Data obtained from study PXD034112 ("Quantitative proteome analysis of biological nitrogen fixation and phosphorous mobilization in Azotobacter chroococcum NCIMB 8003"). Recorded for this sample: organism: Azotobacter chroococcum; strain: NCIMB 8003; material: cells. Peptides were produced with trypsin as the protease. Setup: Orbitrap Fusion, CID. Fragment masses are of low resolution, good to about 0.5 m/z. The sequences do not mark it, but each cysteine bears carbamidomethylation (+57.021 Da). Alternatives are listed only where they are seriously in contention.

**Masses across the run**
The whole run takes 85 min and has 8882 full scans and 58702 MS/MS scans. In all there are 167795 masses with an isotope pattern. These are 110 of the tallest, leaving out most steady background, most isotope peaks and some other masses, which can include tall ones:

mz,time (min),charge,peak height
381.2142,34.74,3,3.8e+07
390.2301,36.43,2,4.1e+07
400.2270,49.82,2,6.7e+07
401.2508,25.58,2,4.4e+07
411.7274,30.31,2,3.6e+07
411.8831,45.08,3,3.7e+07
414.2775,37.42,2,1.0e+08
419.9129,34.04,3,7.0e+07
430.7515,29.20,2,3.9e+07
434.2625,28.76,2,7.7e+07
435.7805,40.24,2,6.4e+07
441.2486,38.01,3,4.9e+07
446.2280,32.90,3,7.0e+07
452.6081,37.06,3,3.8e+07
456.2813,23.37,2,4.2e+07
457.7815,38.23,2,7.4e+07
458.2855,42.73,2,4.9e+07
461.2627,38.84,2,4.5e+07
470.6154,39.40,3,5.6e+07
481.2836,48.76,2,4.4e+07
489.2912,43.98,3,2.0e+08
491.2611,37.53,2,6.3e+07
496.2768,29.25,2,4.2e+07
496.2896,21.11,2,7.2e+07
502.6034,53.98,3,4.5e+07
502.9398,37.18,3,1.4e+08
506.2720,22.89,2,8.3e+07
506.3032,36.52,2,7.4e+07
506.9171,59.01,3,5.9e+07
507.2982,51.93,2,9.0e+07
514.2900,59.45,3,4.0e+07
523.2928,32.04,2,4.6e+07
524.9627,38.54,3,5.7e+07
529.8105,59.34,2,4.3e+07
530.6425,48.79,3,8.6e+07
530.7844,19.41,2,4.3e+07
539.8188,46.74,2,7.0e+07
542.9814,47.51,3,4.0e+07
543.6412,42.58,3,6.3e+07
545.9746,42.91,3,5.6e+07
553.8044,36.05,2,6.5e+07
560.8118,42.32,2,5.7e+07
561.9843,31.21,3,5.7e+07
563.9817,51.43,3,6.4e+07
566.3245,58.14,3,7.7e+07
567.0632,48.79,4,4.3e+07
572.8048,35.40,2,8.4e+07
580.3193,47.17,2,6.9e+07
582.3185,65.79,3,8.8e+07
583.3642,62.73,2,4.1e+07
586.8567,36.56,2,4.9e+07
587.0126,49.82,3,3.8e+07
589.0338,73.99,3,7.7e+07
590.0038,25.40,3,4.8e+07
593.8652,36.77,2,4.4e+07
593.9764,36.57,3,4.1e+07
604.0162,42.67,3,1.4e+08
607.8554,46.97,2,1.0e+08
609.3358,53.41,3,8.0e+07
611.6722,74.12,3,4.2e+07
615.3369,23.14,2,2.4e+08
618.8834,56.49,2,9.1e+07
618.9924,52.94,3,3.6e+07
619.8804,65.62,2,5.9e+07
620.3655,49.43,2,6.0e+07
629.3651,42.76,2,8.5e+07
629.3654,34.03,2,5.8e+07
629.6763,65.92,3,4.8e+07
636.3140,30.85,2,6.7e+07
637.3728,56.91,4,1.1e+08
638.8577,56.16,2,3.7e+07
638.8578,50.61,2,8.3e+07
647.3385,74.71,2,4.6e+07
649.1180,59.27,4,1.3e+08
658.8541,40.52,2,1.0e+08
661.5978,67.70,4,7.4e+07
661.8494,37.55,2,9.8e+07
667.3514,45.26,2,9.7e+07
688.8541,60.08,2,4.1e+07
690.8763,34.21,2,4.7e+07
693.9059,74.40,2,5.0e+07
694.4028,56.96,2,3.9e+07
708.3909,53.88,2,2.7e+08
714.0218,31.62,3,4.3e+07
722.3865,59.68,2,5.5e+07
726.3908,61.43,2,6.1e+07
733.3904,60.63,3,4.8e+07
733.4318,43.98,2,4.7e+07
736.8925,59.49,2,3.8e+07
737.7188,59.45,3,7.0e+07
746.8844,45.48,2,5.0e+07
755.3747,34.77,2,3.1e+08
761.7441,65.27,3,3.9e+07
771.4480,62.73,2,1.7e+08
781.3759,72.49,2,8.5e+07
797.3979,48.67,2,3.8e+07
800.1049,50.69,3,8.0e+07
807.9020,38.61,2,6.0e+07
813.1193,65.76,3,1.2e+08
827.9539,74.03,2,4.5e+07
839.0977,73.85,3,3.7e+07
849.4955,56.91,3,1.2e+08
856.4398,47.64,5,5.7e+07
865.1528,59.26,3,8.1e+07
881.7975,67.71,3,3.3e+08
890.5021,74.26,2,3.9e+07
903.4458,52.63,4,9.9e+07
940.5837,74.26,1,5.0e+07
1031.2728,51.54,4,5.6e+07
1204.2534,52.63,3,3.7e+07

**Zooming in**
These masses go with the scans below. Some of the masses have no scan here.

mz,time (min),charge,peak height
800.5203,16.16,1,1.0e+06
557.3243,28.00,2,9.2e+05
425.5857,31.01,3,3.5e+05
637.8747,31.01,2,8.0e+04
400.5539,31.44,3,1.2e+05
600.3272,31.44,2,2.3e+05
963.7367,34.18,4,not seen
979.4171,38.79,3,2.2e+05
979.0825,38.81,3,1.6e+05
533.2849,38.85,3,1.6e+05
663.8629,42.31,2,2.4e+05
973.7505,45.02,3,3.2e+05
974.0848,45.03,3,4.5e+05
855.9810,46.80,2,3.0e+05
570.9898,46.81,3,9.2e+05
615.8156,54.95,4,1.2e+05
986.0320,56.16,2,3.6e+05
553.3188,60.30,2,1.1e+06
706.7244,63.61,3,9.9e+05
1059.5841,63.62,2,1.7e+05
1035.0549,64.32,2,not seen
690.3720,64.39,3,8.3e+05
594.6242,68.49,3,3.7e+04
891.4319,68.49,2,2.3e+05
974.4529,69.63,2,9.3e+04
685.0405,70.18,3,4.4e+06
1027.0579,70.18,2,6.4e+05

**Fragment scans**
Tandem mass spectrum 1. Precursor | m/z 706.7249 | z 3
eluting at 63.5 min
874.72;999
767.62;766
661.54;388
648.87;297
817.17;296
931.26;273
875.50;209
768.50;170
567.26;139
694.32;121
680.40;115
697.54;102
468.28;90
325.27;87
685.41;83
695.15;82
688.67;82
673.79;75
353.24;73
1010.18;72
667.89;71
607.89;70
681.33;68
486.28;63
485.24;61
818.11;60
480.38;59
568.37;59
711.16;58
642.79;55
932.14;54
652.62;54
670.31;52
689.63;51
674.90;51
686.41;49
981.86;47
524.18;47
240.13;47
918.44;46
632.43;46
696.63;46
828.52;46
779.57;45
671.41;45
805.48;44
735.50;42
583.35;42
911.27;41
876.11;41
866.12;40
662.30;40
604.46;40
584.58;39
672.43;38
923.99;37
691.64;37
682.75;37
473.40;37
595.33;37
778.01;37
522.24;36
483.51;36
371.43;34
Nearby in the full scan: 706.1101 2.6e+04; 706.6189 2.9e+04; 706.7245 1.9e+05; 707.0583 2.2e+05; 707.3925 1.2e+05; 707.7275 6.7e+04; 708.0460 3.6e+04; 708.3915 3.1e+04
Peptide call: VGTIDVLVNNAGITRDASFR
ID confidence: confident, 99%
Could also be: -
Identified fragments: 874.72 (y16++), 767.62 (y14++), 661.54 (y12++), 817.17 (y15++), 931.26 (y17++), 567.26 (b6-H2O), 680.40 (b7-H2O), 468.28 (b5-H2O), 353.24 (b4-H2O), 1010.18 (y19++), 486.28 (b5), 480.38 (y4), 568.37 (b6-H2O 13C), 240.13 (b3-H2O), 604.46 (y11++), 595.33 (y5)

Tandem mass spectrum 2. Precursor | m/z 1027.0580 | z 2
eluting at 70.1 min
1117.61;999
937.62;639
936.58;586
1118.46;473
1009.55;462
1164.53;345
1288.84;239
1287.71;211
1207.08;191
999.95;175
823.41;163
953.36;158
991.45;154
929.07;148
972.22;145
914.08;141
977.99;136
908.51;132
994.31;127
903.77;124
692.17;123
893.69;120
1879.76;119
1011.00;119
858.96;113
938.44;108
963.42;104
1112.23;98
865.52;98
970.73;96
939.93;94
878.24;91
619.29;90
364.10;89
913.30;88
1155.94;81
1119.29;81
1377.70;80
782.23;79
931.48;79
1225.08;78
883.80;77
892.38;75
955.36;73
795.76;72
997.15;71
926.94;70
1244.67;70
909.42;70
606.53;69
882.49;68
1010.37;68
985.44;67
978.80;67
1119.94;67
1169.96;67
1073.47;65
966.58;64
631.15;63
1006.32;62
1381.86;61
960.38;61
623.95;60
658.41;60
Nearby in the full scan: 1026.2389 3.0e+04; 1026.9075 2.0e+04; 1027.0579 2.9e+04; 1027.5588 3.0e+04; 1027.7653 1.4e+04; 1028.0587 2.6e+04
Peptide call: FITEKFGIPQISTGDMLR
ID confidence: confident, 99%
Could also be: -
Identified fragments: 1117.61 (y10), 936.58 (b8), 1118.46 (y10 13C), 1287.71 (y12), 823.41 (b7), 908.51 (a8), 939.93 (b17++), 619.29 (b5), 782.23 (y14++), 892.38 (y8)

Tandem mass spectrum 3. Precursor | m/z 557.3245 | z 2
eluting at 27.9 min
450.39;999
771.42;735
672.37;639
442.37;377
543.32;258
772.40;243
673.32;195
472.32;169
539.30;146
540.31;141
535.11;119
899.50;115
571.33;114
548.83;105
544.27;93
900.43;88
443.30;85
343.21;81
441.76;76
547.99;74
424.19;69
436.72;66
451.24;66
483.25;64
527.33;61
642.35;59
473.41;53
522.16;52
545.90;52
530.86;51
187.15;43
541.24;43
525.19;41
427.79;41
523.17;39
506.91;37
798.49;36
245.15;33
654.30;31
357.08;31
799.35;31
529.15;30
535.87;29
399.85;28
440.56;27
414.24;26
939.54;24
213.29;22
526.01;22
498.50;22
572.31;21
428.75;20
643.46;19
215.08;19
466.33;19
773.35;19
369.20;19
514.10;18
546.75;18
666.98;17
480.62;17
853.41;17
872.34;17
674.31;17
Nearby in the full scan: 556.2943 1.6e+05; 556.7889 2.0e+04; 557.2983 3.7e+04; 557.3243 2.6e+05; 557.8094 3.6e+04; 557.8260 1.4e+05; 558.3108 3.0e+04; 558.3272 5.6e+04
Peptide call: TLKVEAPAER
ID confidence: confident, 99%
Could also be: -
Identified fragments: 450.39 (y8++), 771.42 (y7), 672.37 (y6), 442.37 (b4), 543.32 (y5), 772.40 (y7 13C), 673.32 (y6 13C), 472.32 (y4), 899.50 (y8), 571.33 (b5), 544.27 (y5 13C), 443.30 (b4 13C), 343.21 (b3), 642.35 (b6), 473.41 (y4 13C), 187.15 (a2), 506.91 (y9++), 654.30 (y6-H2O), 414.24 (a4), 939.54 (b9), 572.31 (b5 13C), 643.46 (b6 13C)

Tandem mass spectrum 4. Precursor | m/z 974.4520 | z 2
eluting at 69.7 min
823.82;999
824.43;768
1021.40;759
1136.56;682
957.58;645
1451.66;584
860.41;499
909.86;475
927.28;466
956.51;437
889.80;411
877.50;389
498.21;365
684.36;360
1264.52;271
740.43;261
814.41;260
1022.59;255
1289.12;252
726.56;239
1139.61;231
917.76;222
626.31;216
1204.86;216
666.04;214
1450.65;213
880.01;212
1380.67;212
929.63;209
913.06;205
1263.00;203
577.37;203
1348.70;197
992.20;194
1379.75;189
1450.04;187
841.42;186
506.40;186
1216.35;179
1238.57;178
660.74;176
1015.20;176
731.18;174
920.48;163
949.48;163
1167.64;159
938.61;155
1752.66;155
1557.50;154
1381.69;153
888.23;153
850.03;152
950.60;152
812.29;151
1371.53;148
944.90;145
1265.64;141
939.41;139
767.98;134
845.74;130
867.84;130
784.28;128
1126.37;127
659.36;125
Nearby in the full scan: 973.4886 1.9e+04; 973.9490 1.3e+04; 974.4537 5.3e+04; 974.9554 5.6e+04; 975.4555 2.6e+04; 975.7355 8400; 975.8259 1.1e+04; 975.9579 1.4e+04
Peptide call: DGEPVWQDPALYADESR
ID confidence: confident, 99%
Could also be: -
Identified fragments: 823.82 (y14++), 1021.40 (y9), 1136.56 (y10), 927.28 (b8), 498.21 (b5), 684.36 (b6), 1264.52 (y11), 740.43 (y6), 1022.59 (y9 13C), 1450.65 (y12), 577.37 (y5), 506.40 (y4), 1557.50 (b14), 812.29 (b7), 1371.53 (b12), 1265.64 (y11 13C), 784.28 (a7)

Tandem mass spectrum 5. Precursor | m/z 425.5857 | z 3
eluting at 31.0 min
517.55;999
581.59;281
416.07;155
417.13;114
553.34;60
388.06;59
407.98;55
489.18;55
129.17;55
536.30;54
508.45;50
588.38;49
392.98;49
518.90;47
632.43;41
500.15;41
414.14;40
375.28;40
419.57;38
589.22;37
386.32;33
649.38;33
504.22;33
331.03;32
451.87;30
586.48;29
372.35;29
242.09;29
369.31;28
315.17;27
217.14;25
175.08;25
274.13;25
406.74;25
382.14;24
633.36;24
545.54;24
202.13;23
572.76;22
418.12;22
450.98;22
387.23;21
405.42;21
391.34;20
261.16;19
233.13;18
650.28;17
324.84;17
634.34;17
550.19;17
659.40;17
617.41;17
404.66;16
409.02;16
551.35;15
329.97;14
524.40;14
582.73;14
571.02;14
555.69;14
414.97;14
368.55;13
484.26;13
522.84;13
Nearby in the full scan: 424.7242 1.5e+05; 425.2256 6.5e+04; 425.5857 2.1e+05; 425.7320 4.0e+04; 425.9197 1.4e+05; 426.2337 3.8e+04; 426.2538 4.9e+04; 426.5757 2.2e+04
Peptide call: LKMRELETVR
ID confidence: confident, 99%
Could also be: -
Identified fragments: 517.55 (y8++), 581.59 (y9++), 375.28 (y3), 504.22 (y4), 242.09 (b2), 175.08 (y1), 274.13 (y2)

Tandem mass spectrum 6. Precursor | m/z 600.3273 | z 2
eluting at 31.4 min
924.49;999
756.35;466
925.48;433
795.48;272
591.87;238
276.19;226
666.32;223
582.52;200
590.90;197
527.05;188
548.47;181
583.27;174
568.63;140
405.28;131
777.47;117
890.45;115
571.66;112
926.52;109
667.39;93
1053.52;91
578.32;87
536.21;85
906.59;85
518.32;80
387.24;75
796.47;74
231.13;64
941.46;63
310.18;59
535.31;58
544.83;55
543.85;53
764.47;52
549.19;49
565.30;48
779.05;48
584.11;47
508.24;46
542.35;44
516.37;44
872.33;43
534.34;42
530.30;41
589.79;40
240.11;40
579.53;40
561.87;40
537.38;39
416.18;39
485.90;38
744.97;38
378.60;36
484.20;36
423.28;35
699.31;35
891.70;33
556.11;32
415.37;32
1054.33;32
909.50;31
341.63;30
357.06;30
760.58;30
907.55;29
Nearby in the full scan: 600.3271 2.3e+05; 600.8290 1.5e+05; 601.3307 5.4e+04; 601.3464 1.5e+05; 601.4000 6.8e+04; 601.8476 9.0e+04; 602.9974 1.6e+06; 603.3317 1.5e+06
Peptide call: FKEEGSVIYK
ID confidence: confident, 99%
Could also be: -
Identified fragments: 924.49 (y8), 925.48 (y8 13C), 795.48 (y7), 276.19 (b2), 666.32 (y6), 527.05 (y9++), 405.28 (b3), 777.47 (b7 or y7-H2O), 890.45 (b8), 667.39 (y6 13C), 1053.52 (b9), 387.24 (b3-H2O), 796.47 (y7 13C), 310.18 (y2), 516.37 (b4-H2O), 534.34 (b4), 423.28 (y3), 1054.33 (b9 13C)

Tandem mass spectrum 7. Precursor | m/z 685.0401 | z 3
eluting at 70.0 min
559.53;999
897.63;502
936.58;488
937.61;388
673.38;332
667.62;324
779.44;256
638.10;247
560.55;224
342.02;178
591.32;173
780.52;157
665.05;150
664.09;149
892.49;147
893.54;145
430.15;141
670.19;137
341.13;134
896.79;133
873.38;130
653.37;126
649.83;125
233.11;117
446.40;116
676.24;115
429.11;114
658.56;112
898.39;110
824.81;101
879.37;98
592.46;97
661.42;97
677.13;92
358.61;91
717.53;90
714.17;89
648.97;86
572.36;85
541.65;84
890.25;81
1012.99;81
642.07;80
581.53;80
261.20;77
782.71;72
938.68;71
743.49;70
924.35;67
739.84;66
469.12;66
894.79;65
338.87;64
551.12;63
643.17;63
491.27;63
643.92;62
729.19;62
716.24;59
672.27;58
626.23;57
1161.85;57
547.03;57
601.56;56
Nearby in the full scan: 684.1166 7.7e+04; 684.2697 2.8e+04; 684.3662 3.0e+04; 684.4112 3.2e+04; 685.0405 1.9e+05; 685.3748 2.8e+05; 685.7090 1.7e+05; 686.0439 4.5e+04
Peptide call: FITEKFGIPQISTGDMLR
ID confidence: probable, 90%
Could also be: -
Identified fragments: 559.53 (y10++), 936.58 (b8), 779.44 (y7), 638.10 (b11++), 591.32 (y5), 780.52 (y7 13C), 892.49 (y8), 233.11 (a2), 572.36 (b10-H2O++), 581.53 (b10++), 261.20 (b2), 491.27 (b4), 1161.85 (b10)

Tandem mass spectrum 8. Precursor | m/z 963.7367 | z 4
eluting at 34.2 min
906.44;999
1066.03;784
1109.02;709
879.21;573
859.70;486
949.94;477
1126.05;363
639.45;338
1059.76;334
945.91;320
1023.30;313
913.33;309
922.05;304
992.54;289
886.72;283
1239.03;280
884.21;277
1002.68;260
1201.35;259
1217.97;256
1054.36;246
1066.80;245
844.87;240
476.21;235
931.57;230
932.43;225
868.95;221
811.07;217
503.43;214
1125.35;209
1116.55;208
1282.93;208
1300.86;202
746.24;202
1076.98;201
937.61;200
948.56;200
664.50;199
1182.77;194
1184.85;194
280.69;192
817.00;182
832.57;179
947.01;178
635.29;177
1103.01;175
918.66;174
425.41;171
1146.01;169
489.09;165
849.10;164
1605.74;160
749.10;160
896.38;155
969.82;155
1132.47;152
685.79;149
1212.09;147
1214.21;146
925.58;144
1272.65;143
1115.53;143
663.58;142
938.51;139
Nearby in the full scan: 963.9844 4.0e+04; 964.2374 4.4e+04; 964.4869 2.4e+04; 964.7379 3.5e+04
Peptide call: unassigned

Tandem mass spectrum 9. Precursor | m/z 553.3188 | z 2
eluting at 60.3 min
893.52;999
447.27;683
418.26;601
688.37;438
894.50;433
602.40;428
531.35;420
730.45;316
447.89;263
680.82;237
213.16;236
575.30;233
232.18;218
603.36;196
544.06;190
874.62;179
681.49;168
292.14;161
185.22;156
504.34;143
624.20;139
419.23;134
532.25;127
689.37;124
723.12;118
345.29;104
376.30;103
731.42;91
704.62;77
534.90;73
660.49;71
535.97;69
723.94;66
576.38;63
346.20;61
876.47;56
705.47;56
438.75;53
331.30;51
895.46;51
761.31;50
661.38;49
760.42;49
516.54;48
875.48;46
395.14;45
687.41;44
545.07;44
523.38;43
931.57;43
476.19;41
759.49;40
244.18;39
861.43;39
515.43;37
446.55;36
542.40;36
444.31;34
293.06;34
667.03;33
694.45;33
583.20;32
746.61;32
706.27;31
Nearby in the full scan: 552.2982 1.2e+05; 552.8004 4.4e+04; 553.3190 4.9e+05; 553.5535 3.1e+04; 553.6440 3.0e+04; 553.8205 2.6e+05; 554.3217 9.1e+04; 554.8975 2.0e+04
Peptide call: LVYQALWGR
ID confidence: confident, 99%
Could also be: -
Identified fragments: 893.52 (y7), 447.27 (y7++), 418.26 (y3), 688.37 (b6), 894.50 (y7 13C), 602.40 (y5), 531.35 (y4), 730.45 (y6), 213.16 (b2), 575.30 (b5), 232.18 (y2), 603.36 (y5 13C), 874.62 (b7), 185.22 (a2), 504.34 (b4), 419.23 (y3 13C), 532.25 (y4 13C), 689.37 (b6 13C), 376.30 (b3), 731.42 (y6 13C), 660.49 (a6), 576.38 (b5 13C), 876.47 (y7-NH3), 931.57 (b8)

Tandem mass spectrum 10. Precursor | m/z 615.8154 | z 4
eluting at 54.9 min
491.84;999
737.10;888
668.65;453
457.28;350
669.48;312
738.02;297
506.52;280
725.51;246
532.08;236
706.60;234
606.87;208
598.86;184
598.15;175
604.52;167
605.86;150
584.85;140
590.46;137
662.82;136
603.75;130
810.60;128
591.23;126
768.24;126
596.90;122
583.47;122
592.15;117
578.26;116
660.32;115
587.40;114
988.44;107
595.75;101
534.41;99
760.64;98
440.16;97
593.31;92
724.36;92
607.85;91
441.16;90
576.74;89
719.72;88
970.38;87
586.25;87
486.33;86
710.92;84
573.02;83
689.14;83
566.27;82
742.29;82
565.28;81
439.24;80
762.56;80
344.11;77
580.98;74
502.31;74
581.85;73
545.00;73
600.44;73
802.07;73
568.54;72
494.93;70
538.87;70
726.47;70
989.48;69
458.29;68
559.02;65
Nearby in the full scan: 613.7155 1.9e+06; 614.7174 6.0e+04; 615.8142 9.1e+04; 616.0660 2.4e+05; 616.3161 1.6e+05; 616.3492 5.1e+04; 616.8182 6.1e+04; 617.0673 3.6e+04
Peptide call: SAGQLPTGFEPGELYNSRFHPR
ID confidence: probable, 90%
Could also be: -
Identified fragments: 491.84 (y12+++), 737.10 (y12++), 668.65 (y17+++), 457.28 (b5), 988.44 (b10), 970.38 (b10-H2O), 439.24 (b5-H2O), 344.11 (b4), 538.87 (y8++), 989.48 (b10 13C), 458.29 (b5 13C)

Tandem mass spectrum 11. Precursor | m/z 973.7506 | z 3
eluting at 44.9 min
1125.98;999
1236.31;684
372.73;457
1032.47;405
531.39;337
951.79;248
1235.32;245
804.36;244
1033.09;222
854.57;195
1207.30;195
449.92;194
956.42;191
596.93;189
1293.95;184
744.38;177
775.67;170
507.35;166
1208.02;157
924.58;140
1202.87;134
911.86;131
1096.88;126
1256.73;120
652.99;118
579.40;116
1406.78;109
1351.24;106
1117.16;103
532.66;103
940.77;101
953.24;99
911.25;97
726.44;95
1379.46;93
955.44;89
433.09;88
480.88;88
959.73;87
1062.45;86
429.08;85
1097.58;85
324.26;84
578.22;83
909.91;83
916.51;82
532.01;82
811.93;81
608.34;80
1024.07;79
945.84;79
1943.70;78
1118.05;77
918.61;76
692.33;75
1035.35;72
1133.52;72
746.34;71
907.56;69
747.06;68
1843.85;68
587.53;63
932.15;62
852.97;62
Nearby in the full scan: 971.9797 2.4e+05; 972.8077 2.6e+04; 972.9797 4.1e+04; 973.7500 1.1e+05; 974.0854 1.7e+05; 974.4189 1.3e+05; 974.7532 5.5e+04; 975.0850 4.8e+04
Peptide call: YGNDGYGENQNTGGNWMTSEPGSDRGR
ID confidence: confident, 99%
Could also be: -
Identified fragments: 1125.98 (y21++), 372.73 (y7++), 1032.47 (y19++), 531.39 (y10++), 854.57 (y16++), 1207.30 (y22++), 449.92 (b4), 596.93 (y11++), 744.38 (y7), 775.67 (y14++), 507.35 (b5), 911.86 (y17++), 1096.88 (y20++), 953.24 (b9-NH3), 726.44 (y7-H2O), 433.09 (b4-NH3), 480.88 (y9++), 324.26 (y6++), 608.34 (y17+++), 747.06 (y13++)

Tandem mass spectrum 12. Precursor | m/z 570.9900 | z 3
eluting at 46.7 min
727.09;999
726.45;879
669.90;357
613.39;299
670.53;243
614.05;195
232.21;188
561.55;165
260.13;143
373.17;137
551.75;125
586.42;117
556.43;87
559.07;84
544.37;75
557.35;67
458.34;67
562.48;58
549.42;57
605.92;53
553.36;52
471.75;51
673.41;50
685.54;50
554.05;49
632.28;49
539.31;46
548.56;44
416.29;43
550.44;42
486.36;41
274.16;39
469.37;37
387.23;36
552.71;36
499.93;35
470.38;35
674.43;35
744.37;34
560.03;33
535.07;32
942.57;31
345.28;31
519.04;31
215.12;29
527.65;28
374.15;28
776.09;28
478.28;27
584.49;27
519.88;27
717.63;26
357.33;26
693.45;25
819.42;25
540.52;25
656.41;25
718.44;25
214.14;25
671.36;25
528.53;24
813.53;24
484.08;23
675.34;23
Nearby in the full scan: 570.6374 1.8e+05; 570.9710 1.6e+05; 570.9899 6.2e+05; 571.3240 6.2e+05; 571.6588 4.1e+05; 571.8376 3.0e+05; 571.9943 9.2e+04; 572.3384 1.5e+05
Peptide call: CVLLARPEEVQAVAR
ID confidence: confident, 98%
Could also be: -
Identified fragments: 726.45 (y13++), 669.90 (y12++), 613.39 (y11++), 232.21 (a2), 260.13 (b2), 373.17 (b3), 544.37 (y5), 416.29 (y4), 486.36 (b4), 499.93 (y9++), 374.15 (b3 13C), 776.09 (y14++)

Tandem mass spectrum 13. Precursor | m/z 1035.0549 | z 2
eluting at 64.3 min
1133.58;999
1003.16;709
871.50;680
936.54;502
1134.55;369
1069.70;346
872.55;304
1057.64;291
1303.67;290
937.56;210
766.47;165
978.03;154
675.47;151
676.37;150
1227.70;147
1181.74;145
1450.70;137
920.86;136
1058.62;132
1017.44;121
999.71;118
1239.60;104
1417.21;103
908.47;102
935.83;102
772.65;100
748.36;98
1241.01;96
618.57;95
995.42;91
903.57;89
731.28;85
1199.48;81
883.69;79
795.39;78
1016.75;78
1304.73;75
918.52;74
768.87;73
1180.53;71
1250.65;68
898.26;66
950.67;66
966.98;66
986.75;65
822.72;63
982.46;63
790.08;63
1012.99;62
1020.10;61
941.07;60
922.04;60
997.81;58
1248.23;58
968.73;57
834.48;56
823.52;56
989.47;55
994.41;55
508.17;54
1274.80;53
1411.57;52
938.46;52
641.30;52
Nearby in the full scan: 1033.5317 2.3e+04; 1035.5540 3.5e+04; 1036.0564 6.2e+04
Compared with scan 2, the neutral mass is about 15.99 Da heavier. Shared peaks include scan 2's b8. Shifted by that mass, divided by the ion's charge: that scan's y8 to 908.47, y10 to 1133.58, y12 to 1303.67, y14++ to 790.08.
Peptide call: FITEKFGIPQISTGDM(+15.99)LR
ID confidence: probable, 90%
Could also be: -
Identified fragments: 1133.58 (y10), 936.54 (b8), 1134.55 (y10 13C), 1303.67 (y12), 937.56 (b8 13C), 766.47 (b6), 1450.70 (y13), 908.47 (y8), 748.36 (b6-H2O), 795.39 (y7), 1304.73 (y12 13C), 918.52 (b8-H2O), 790.08 (y14++), 1274.80 (b11)

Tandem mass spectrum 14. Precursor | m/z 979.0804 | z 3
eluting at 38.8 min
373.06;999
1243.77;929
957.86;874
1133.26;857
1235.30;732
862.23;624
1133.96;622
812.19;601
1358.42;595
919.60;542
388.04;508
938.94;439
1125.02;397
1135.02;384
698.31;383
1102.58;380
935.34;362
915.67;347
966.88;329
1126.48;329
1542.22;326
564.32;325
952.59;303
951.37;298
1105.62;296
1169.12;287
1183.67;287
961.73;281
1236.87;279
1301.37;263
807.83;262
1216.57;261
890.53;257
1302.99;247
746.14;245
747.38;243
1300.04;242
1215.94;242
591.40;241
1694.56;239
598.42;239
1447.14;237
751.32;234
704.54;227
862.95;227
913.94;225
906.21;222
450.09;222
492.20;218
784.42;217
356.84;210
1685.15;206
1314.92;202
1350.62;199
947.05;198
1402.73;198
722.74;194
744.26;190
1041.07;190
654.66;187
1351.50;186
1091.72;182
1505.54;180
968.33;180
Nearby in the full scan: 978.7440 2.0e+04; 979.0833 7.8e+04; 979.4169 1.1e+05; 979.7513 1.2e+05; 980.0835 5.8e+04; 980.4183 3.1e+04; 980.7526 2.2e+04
Against scan 11, this peptide measures about 15.99 Da heavier. Recurring here: that scan's b4 and y7. Moved by the same mass, divided by the ion's charge: that scan's y16++ to 862.23, y17++ to 919.60.
Peptide call: YGNDGYGENQNTGGNWM(+15.99)TSEPGSDRGR
ID confidence: probable, 90%
Could also be: -
Identified fragments: 1243.77 (y23++), 1133.26 (y21++), 862.23 (y16++), 812.19 (y15++), 1358.42 (y25++), 919.60 (y17++), 388.04 (y3), 1301.37 (y24++), 450.09 (b4), 744.26 (y7)

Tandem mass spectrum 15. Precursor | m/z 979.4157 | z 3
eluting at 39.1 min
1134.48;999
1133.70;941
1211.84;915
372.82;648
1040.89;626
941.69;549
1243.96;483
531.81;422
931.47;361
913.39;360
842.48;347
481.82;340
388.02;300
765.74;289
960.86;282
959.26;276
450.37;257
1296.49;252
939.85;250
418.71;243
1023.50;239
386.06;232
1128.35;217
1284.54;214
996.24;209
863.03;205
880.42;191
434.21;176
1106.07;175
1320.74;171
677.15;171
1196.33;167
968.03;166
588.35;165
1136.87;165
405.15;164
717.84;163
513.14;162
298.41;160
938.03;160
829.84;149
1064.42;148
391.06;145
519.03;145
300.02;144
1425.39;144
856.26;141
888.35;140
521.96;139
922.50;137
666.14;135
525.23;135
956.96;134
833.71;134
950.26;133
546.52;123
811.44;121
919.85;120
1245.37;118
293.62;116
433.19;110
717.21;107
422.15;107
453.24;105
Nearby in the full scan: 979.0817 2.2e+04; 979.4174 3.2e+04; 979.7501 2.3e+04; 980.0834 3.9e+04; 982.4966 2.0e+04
Peptide call: YGNDGYGENQNTGGNWM(+15.99)TSEPGSDRGR isolated at M+1
ID confidence: unlikely, 35%
Could also be: YGNDGYGENQNTGGN(+0.98)WM(+15.99)TSEPGSDRGR - unlikely, 20%; YGNDGYGENQN(+0.98)TGGNWM(+15.99)TSEPGSDRGR - unlikely, 15%; YGNDGYGEN(+0.98)QNTGGNWM(+15.99)TSEPGSDRGR - unlikely, 5%
Identified fragments, assuming the first: 1133.70 (y21++), 372.82 (y7++), 1040.89 (y19++), 1243.96 (y23++), 450.37 (b4), 677.15 (b13-H2O++), 938.03 (b17++), 829.84 (y23+++), 919.85 (y17++), 433.19 (b4-NH3)

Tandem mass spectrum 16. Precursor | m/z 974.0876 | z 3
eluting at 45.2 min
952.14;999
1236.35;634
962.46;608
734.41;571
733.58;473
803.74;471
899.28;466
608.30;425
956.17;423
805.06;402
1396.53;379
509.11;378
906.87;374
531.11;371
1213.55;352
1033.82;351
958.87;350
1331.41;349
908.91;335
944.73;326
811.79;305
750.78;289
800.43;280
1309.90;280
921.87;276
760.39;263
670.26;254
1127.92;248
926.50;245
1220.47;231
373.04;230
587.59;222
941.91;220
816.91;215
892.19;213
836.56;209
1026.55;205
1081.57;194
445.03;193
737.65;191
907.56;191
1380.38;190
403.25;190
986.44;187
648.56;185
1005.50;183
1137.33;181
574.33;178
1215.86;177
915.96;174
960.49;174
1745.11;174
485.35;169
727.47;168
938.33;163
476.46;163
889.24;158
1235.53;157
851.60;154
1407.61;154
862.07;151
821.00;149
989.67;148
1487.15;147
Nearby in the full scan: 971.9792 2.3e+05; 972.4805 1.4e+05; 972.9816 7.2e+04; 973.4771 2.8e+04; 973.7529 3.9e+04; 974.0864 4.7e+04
Peptide call: YGNDGYGENLNTGGNWM(+15.99)TSEPGSDRGR
ID confidence: unlikely, 35%
Could also be: YGNDGYGENQNTGGNWMTSEPGSDRGR isolated at M+1 - unlikely, 25%
Identified fragments, assuming the first: 1236.35 (y23++), 811.79 (y15++), 670.26 (b6), 373.04 (y7++), 1137.33 (b21++), 960.49 (y9), 485.35 (y4-H2O), 727.47 (b7 or y7-NH3)

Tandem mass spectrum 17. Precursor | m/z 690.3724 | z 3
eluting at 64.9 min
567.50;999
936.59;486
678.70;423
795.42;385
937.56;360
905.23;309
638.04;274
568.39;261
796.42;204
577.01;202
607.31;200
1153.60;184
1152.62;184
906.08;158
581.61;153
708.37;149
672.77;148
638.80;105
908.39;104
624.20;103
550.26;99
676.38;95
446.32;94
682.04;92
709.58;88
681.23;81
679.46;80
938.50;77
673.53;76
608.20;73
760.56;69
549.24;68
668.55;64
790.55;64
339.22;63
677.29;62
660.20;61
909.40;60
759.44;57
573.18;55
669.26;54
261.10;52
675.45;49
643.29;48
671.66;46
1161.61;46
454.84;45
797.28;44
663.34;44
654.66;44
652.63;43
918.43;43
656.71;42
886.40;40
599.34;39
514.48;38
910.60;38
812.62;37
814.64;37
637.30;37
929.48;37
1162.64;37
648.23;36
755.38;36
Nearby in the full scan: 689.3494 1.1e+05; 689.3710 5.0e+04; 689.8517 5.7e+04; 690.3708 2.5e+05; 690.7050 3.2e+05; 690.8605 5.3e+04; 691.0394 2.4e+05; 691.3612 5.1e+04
The same neutral mass as scan 13, in a different charge state. Recurring here: that scan's b8, y7 and y8.
Peptide call: FITEKFGIPQISTGDM(+15.99)LR
ID confidence: confident, 99%
Could also be: -
Identified fragments: 567.50 (y10++), 936.59 (b8), 795.42 (y7), 937.56 (b8 13C), 905.23 (y16++), 638.04 (b11++), 796.42 (y7 13C), 607.31 (y5), 581.61 (b10++), 708.37 (y6), 908.39 (y8), 624.20 (y11++), 550.26 (y4), 681.23 (b12++), 608.20 (y5 13C), 760.56 (b14++), 909.40 (y8 13C), 261.10 (b2), 1161.61 (b10), 454.84 (y8++), 1162.64 (b10 13C)

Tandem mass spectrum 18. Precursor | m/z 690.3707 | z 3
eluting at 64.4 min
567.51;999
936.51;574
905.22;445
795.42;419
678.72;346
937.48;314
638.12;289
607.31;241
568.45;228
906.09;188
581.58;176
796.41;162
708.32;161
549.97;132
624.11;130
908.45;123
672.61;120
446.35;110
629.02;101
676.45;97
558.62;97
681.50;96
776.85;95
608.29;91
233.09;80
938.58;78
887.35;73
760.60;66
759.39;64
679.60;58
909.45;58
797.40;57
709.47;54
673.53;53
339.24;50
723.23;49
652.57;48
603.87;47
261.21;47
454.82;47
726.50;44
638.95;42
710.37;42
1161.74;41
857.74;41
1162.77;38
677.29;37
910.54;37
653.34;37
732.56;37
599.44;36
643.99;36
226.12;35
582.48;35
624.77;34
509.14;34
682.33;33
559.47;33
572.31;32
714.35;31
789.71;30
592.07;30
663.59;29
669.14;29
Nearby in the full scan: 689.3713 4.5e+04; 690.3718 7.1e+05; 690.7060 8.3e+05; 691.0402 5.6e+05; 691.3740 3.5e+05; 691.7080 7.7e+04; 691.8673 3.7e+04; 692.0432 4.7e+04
Same neutral mass as scan 13, in a different charge state and at about the same time. Shared peaks include scan 13's b8, y7 and y8.
Peptide call: FITEKFGIPQISTGDM(+15.99)LR
ID confidence: confident, 99%
Could also be: -
Identified fragments: 567.51 (y10++), 936.51 (b8), 905.22 (y16++), 795.42 (y7), 937.48 (b8 13C), 638.12 (b11++), 607.31 (y5), 581.58 (b10++), 796.41 (y7 13C), 708.32 (y6), 624.11 (y11++), 908.45 (y8), 672.61 (b12-H2O++), 629.02 (b11-H2O++), 681.50 (b12++), 608.29 (y5 13C), 233.09 (a2), 760.60 (b14++), 909.45 (y8 13C), 709.47 (y6 13C), 652.57 (y12++), 261.21 (b2), 454.82 (y8++), 1161.74 (b10), 1162.77 (b10 13C), 572.31 (b10-H2O++)

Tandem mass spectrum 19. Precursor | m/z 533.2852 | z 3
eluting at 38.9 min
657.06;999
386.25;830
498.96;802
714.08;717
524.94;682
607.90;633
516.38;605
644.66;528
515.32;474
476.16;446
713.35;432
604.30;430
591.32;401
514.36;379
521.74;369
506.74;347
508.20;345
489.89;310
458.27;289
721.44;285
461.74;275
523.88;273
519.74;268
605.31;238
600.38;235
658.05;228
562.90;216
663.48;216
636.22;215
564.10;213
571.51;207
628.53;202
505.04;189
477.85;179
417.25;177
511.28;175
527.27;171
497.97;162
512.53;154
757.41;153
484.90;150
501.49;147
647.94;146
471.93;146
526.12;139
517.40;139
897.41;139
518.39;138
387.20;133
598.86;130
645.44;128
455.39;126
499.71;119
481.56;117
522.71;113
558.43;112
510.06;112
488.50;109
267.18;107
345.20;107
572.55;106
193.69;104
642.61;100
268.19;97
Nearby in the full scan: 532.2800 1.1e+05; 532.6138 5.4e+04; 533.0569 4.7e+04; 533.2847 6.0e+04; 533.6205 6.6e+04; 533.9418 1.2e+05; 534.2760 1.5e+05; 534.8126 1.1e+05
Peptide call: unknown

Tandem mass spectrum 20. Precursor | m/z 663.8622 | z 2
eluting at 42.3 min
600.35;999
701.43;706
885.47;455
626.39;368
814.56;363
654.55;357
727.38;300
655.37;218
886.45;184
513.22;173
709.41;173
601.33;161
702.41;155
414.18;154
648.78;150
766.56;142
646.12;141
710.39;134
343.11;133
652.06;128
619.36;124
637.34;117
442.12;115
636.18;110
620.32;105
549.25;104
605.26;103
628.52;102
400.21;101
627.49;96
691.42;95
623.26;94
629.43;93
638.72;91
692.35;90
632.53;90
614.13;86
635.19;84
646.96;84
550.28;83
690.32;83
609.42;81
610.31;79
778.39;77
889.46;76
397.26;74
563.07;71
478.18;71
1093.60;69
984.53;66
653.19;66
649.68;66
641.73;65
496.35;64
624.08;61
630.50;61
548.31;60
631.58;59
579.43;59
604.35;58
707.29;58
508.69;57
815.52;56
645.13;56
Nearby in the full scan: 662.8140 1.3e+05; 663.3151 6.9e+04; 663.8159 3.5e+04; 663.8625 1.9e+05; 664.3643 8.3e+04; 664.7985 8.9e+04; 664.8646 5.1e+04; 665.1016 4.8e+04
Peptide call: LNDVALTPEQAR
ID confidence: confident, 99%
Could also be: -
Identified fragments: 600.35 (y5), 701.43 (y6), 885.47 (y8), 626.39 (b6), 814.56 (y7), 654.55 (precursor-H2O++), 727.38 (b7), 886.45 (y8 13C), 513.22 (b5), 709.41 (b7-H2O), 601.33 (y5 13C), 702.41 (y6 13C), 414.18 (a4), 343.11 (b3), 442.12 (b4), 627.49 (b6 13C), 984.53 (y9), 496.35 (b5-NH3), 815.52 (y7 13C)

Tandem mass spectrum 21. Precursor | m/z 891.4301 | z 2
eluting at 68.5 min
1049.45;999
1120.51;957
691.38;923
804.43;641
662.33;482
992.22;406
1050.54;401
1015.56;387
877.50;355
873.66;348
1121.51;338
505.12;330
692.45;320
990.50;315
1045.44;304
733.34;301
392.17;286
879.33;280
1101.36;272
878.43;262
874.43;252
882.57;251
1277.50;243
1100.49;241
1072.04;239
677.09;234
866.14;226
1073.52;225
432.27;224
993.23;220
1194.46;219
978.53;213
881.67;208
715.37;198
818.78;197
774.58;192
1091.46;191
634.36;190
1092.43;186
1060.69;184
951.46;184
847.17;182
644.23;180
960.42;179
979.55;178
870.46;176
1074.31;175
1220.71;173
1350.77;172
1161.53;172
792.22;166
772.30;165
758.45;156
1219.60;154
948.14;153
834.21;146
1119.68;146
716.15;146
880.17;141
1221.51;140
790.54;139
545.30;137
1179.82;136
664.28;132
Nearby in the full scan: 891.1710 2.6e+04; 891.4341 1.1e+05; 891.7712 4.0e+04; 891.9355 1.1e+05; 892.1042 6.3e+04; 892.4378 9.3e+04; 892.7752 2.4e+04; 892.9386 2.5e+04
Peptide call: GAFTGEVAGGMLGELGCR
ID confidence: confident, 99%
Could also be: -
Identified fragments: 1049.45 (y10), 1120.51 (y11), 691.38 (y6), 804.43 (y7), 662.33 (b7), 1050.54 (y10 13C), 1121.51 (y11 13C), 505.12 (y4), 692.45 (y6 13C), 733.34 (b8), 392.17 (y3), 882.57 (precursor-H2O++), 1277.50 (b14), 1073.52 (b12-H2O), 978.53 (b11), 715.37 (b8-H2O), 1091.46 (b12), 634.36 (y5), 644.23 (b7-H2O), 960.42 (b11-H2O), 772.30 (b9-H2O), 1219.60 (y12), 545.30 (b6-H2O)

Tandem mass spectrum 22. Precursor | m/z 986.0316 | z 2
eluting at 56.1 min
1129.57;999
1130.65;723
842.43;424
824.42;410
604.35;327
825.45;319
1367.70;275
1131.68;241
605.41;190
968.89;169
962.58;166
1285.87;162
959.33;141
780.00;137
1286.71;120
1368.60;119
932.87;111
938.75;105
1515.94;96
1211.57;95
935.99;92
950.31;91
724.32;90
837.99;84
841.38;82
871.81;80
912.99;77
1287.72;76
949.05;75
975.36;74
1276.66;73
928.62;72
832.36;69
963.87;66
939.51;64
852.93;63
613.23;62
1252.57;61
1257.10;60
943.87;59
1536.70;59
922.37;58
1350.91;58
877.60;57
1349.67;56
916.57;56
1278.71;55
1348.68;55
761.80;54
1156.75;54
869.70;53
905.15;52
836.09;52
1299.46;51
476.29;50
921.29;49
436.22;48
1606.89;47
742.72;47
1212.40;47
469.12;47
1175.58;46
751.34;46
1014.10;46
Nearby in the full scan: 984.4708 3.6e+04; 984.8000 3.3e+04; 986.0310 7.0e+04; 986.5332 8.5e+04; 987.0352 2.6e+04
Peptide call: AGSGALTQGVPNSAGVPAAFAK
ID confidence: probable, 90%
Could also be: -
Identified fragments: 1129.57 (y12), 1130.65 (y12 13C), 842.43 (b10), 824.42 (b10-H2O), 604.35 (y6), 1367.70 (b16), 1285.87 (y14), 1286.71 (y14 13C), 1368.60 (b16 13C), 1211.57 (b14), 939.51 (b11), 922.37 (b11-NH3), 1349.67 (b16-H2O), 436.22 (y4), 1606.89 (b19), 1212.40 (b14 13C)

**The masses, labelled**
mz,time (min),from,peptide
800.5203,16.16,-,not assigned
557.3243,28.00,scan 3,TLKVEAPAER
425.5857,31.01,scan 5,LKMRELETVR
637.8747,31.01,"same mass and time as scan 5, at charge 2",LKMRELETVR
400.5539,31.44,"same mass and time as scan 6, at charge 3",FKEEGSVIYK
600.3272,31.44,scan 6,FKEEGSVIYK
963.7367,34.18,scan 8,not assigned
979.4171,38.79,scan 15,YGNDGYGENQNTGGNWM(+15.99)TSEPGSDRGR isolated at M+1 (only a guess)
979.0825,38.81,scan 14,YGNDGYGENQNTGGNWM(+15.99)TSEPGSDRGR
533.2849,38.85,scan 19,not assigned
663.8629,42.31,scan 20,LNDVALTPEQAR
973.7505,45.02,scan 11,YGNDGYGENQNTGGNWMTSEPGSDRGR
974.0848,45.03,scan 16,YGNDGYGENLNTGGNWM(+15.99)TSEPGSDRGR (only a guess)
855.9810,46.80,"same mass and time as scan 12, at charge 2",CVLLARPEEVQAVAR
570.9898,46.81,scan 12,CVLLARPEEVQAVAR
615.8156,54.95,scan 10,SAGQLPTGFEPGELYNSRFHPR
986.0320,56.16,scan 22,AGSGALTQGVPNSAGVPAAFAK
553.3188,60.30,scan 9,LVYQALWGR
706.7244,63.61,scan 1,VGTIDVLVNNAGITRDASFR
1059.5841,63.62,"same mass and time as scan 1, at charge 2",VGTIDVLVNNAGITRDASFR
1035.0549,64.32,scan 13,FITEKFGIPQISTGDM(+15.99)LR
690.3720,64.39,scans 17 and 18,FITEKFGIPQISTGDM(+15.99)LR
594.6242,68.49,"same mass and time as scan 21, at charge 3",GAFTGEVAGGMLGELGCR
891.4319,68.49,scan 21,GAFTGEVAGGMLGELGCR
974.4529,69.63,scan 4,DGEPVWQDPALYADESR
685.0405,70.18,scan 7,FITEKFGIPQISTGDMLR
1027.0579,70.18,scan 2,FITEKFGIPQISTGDMLR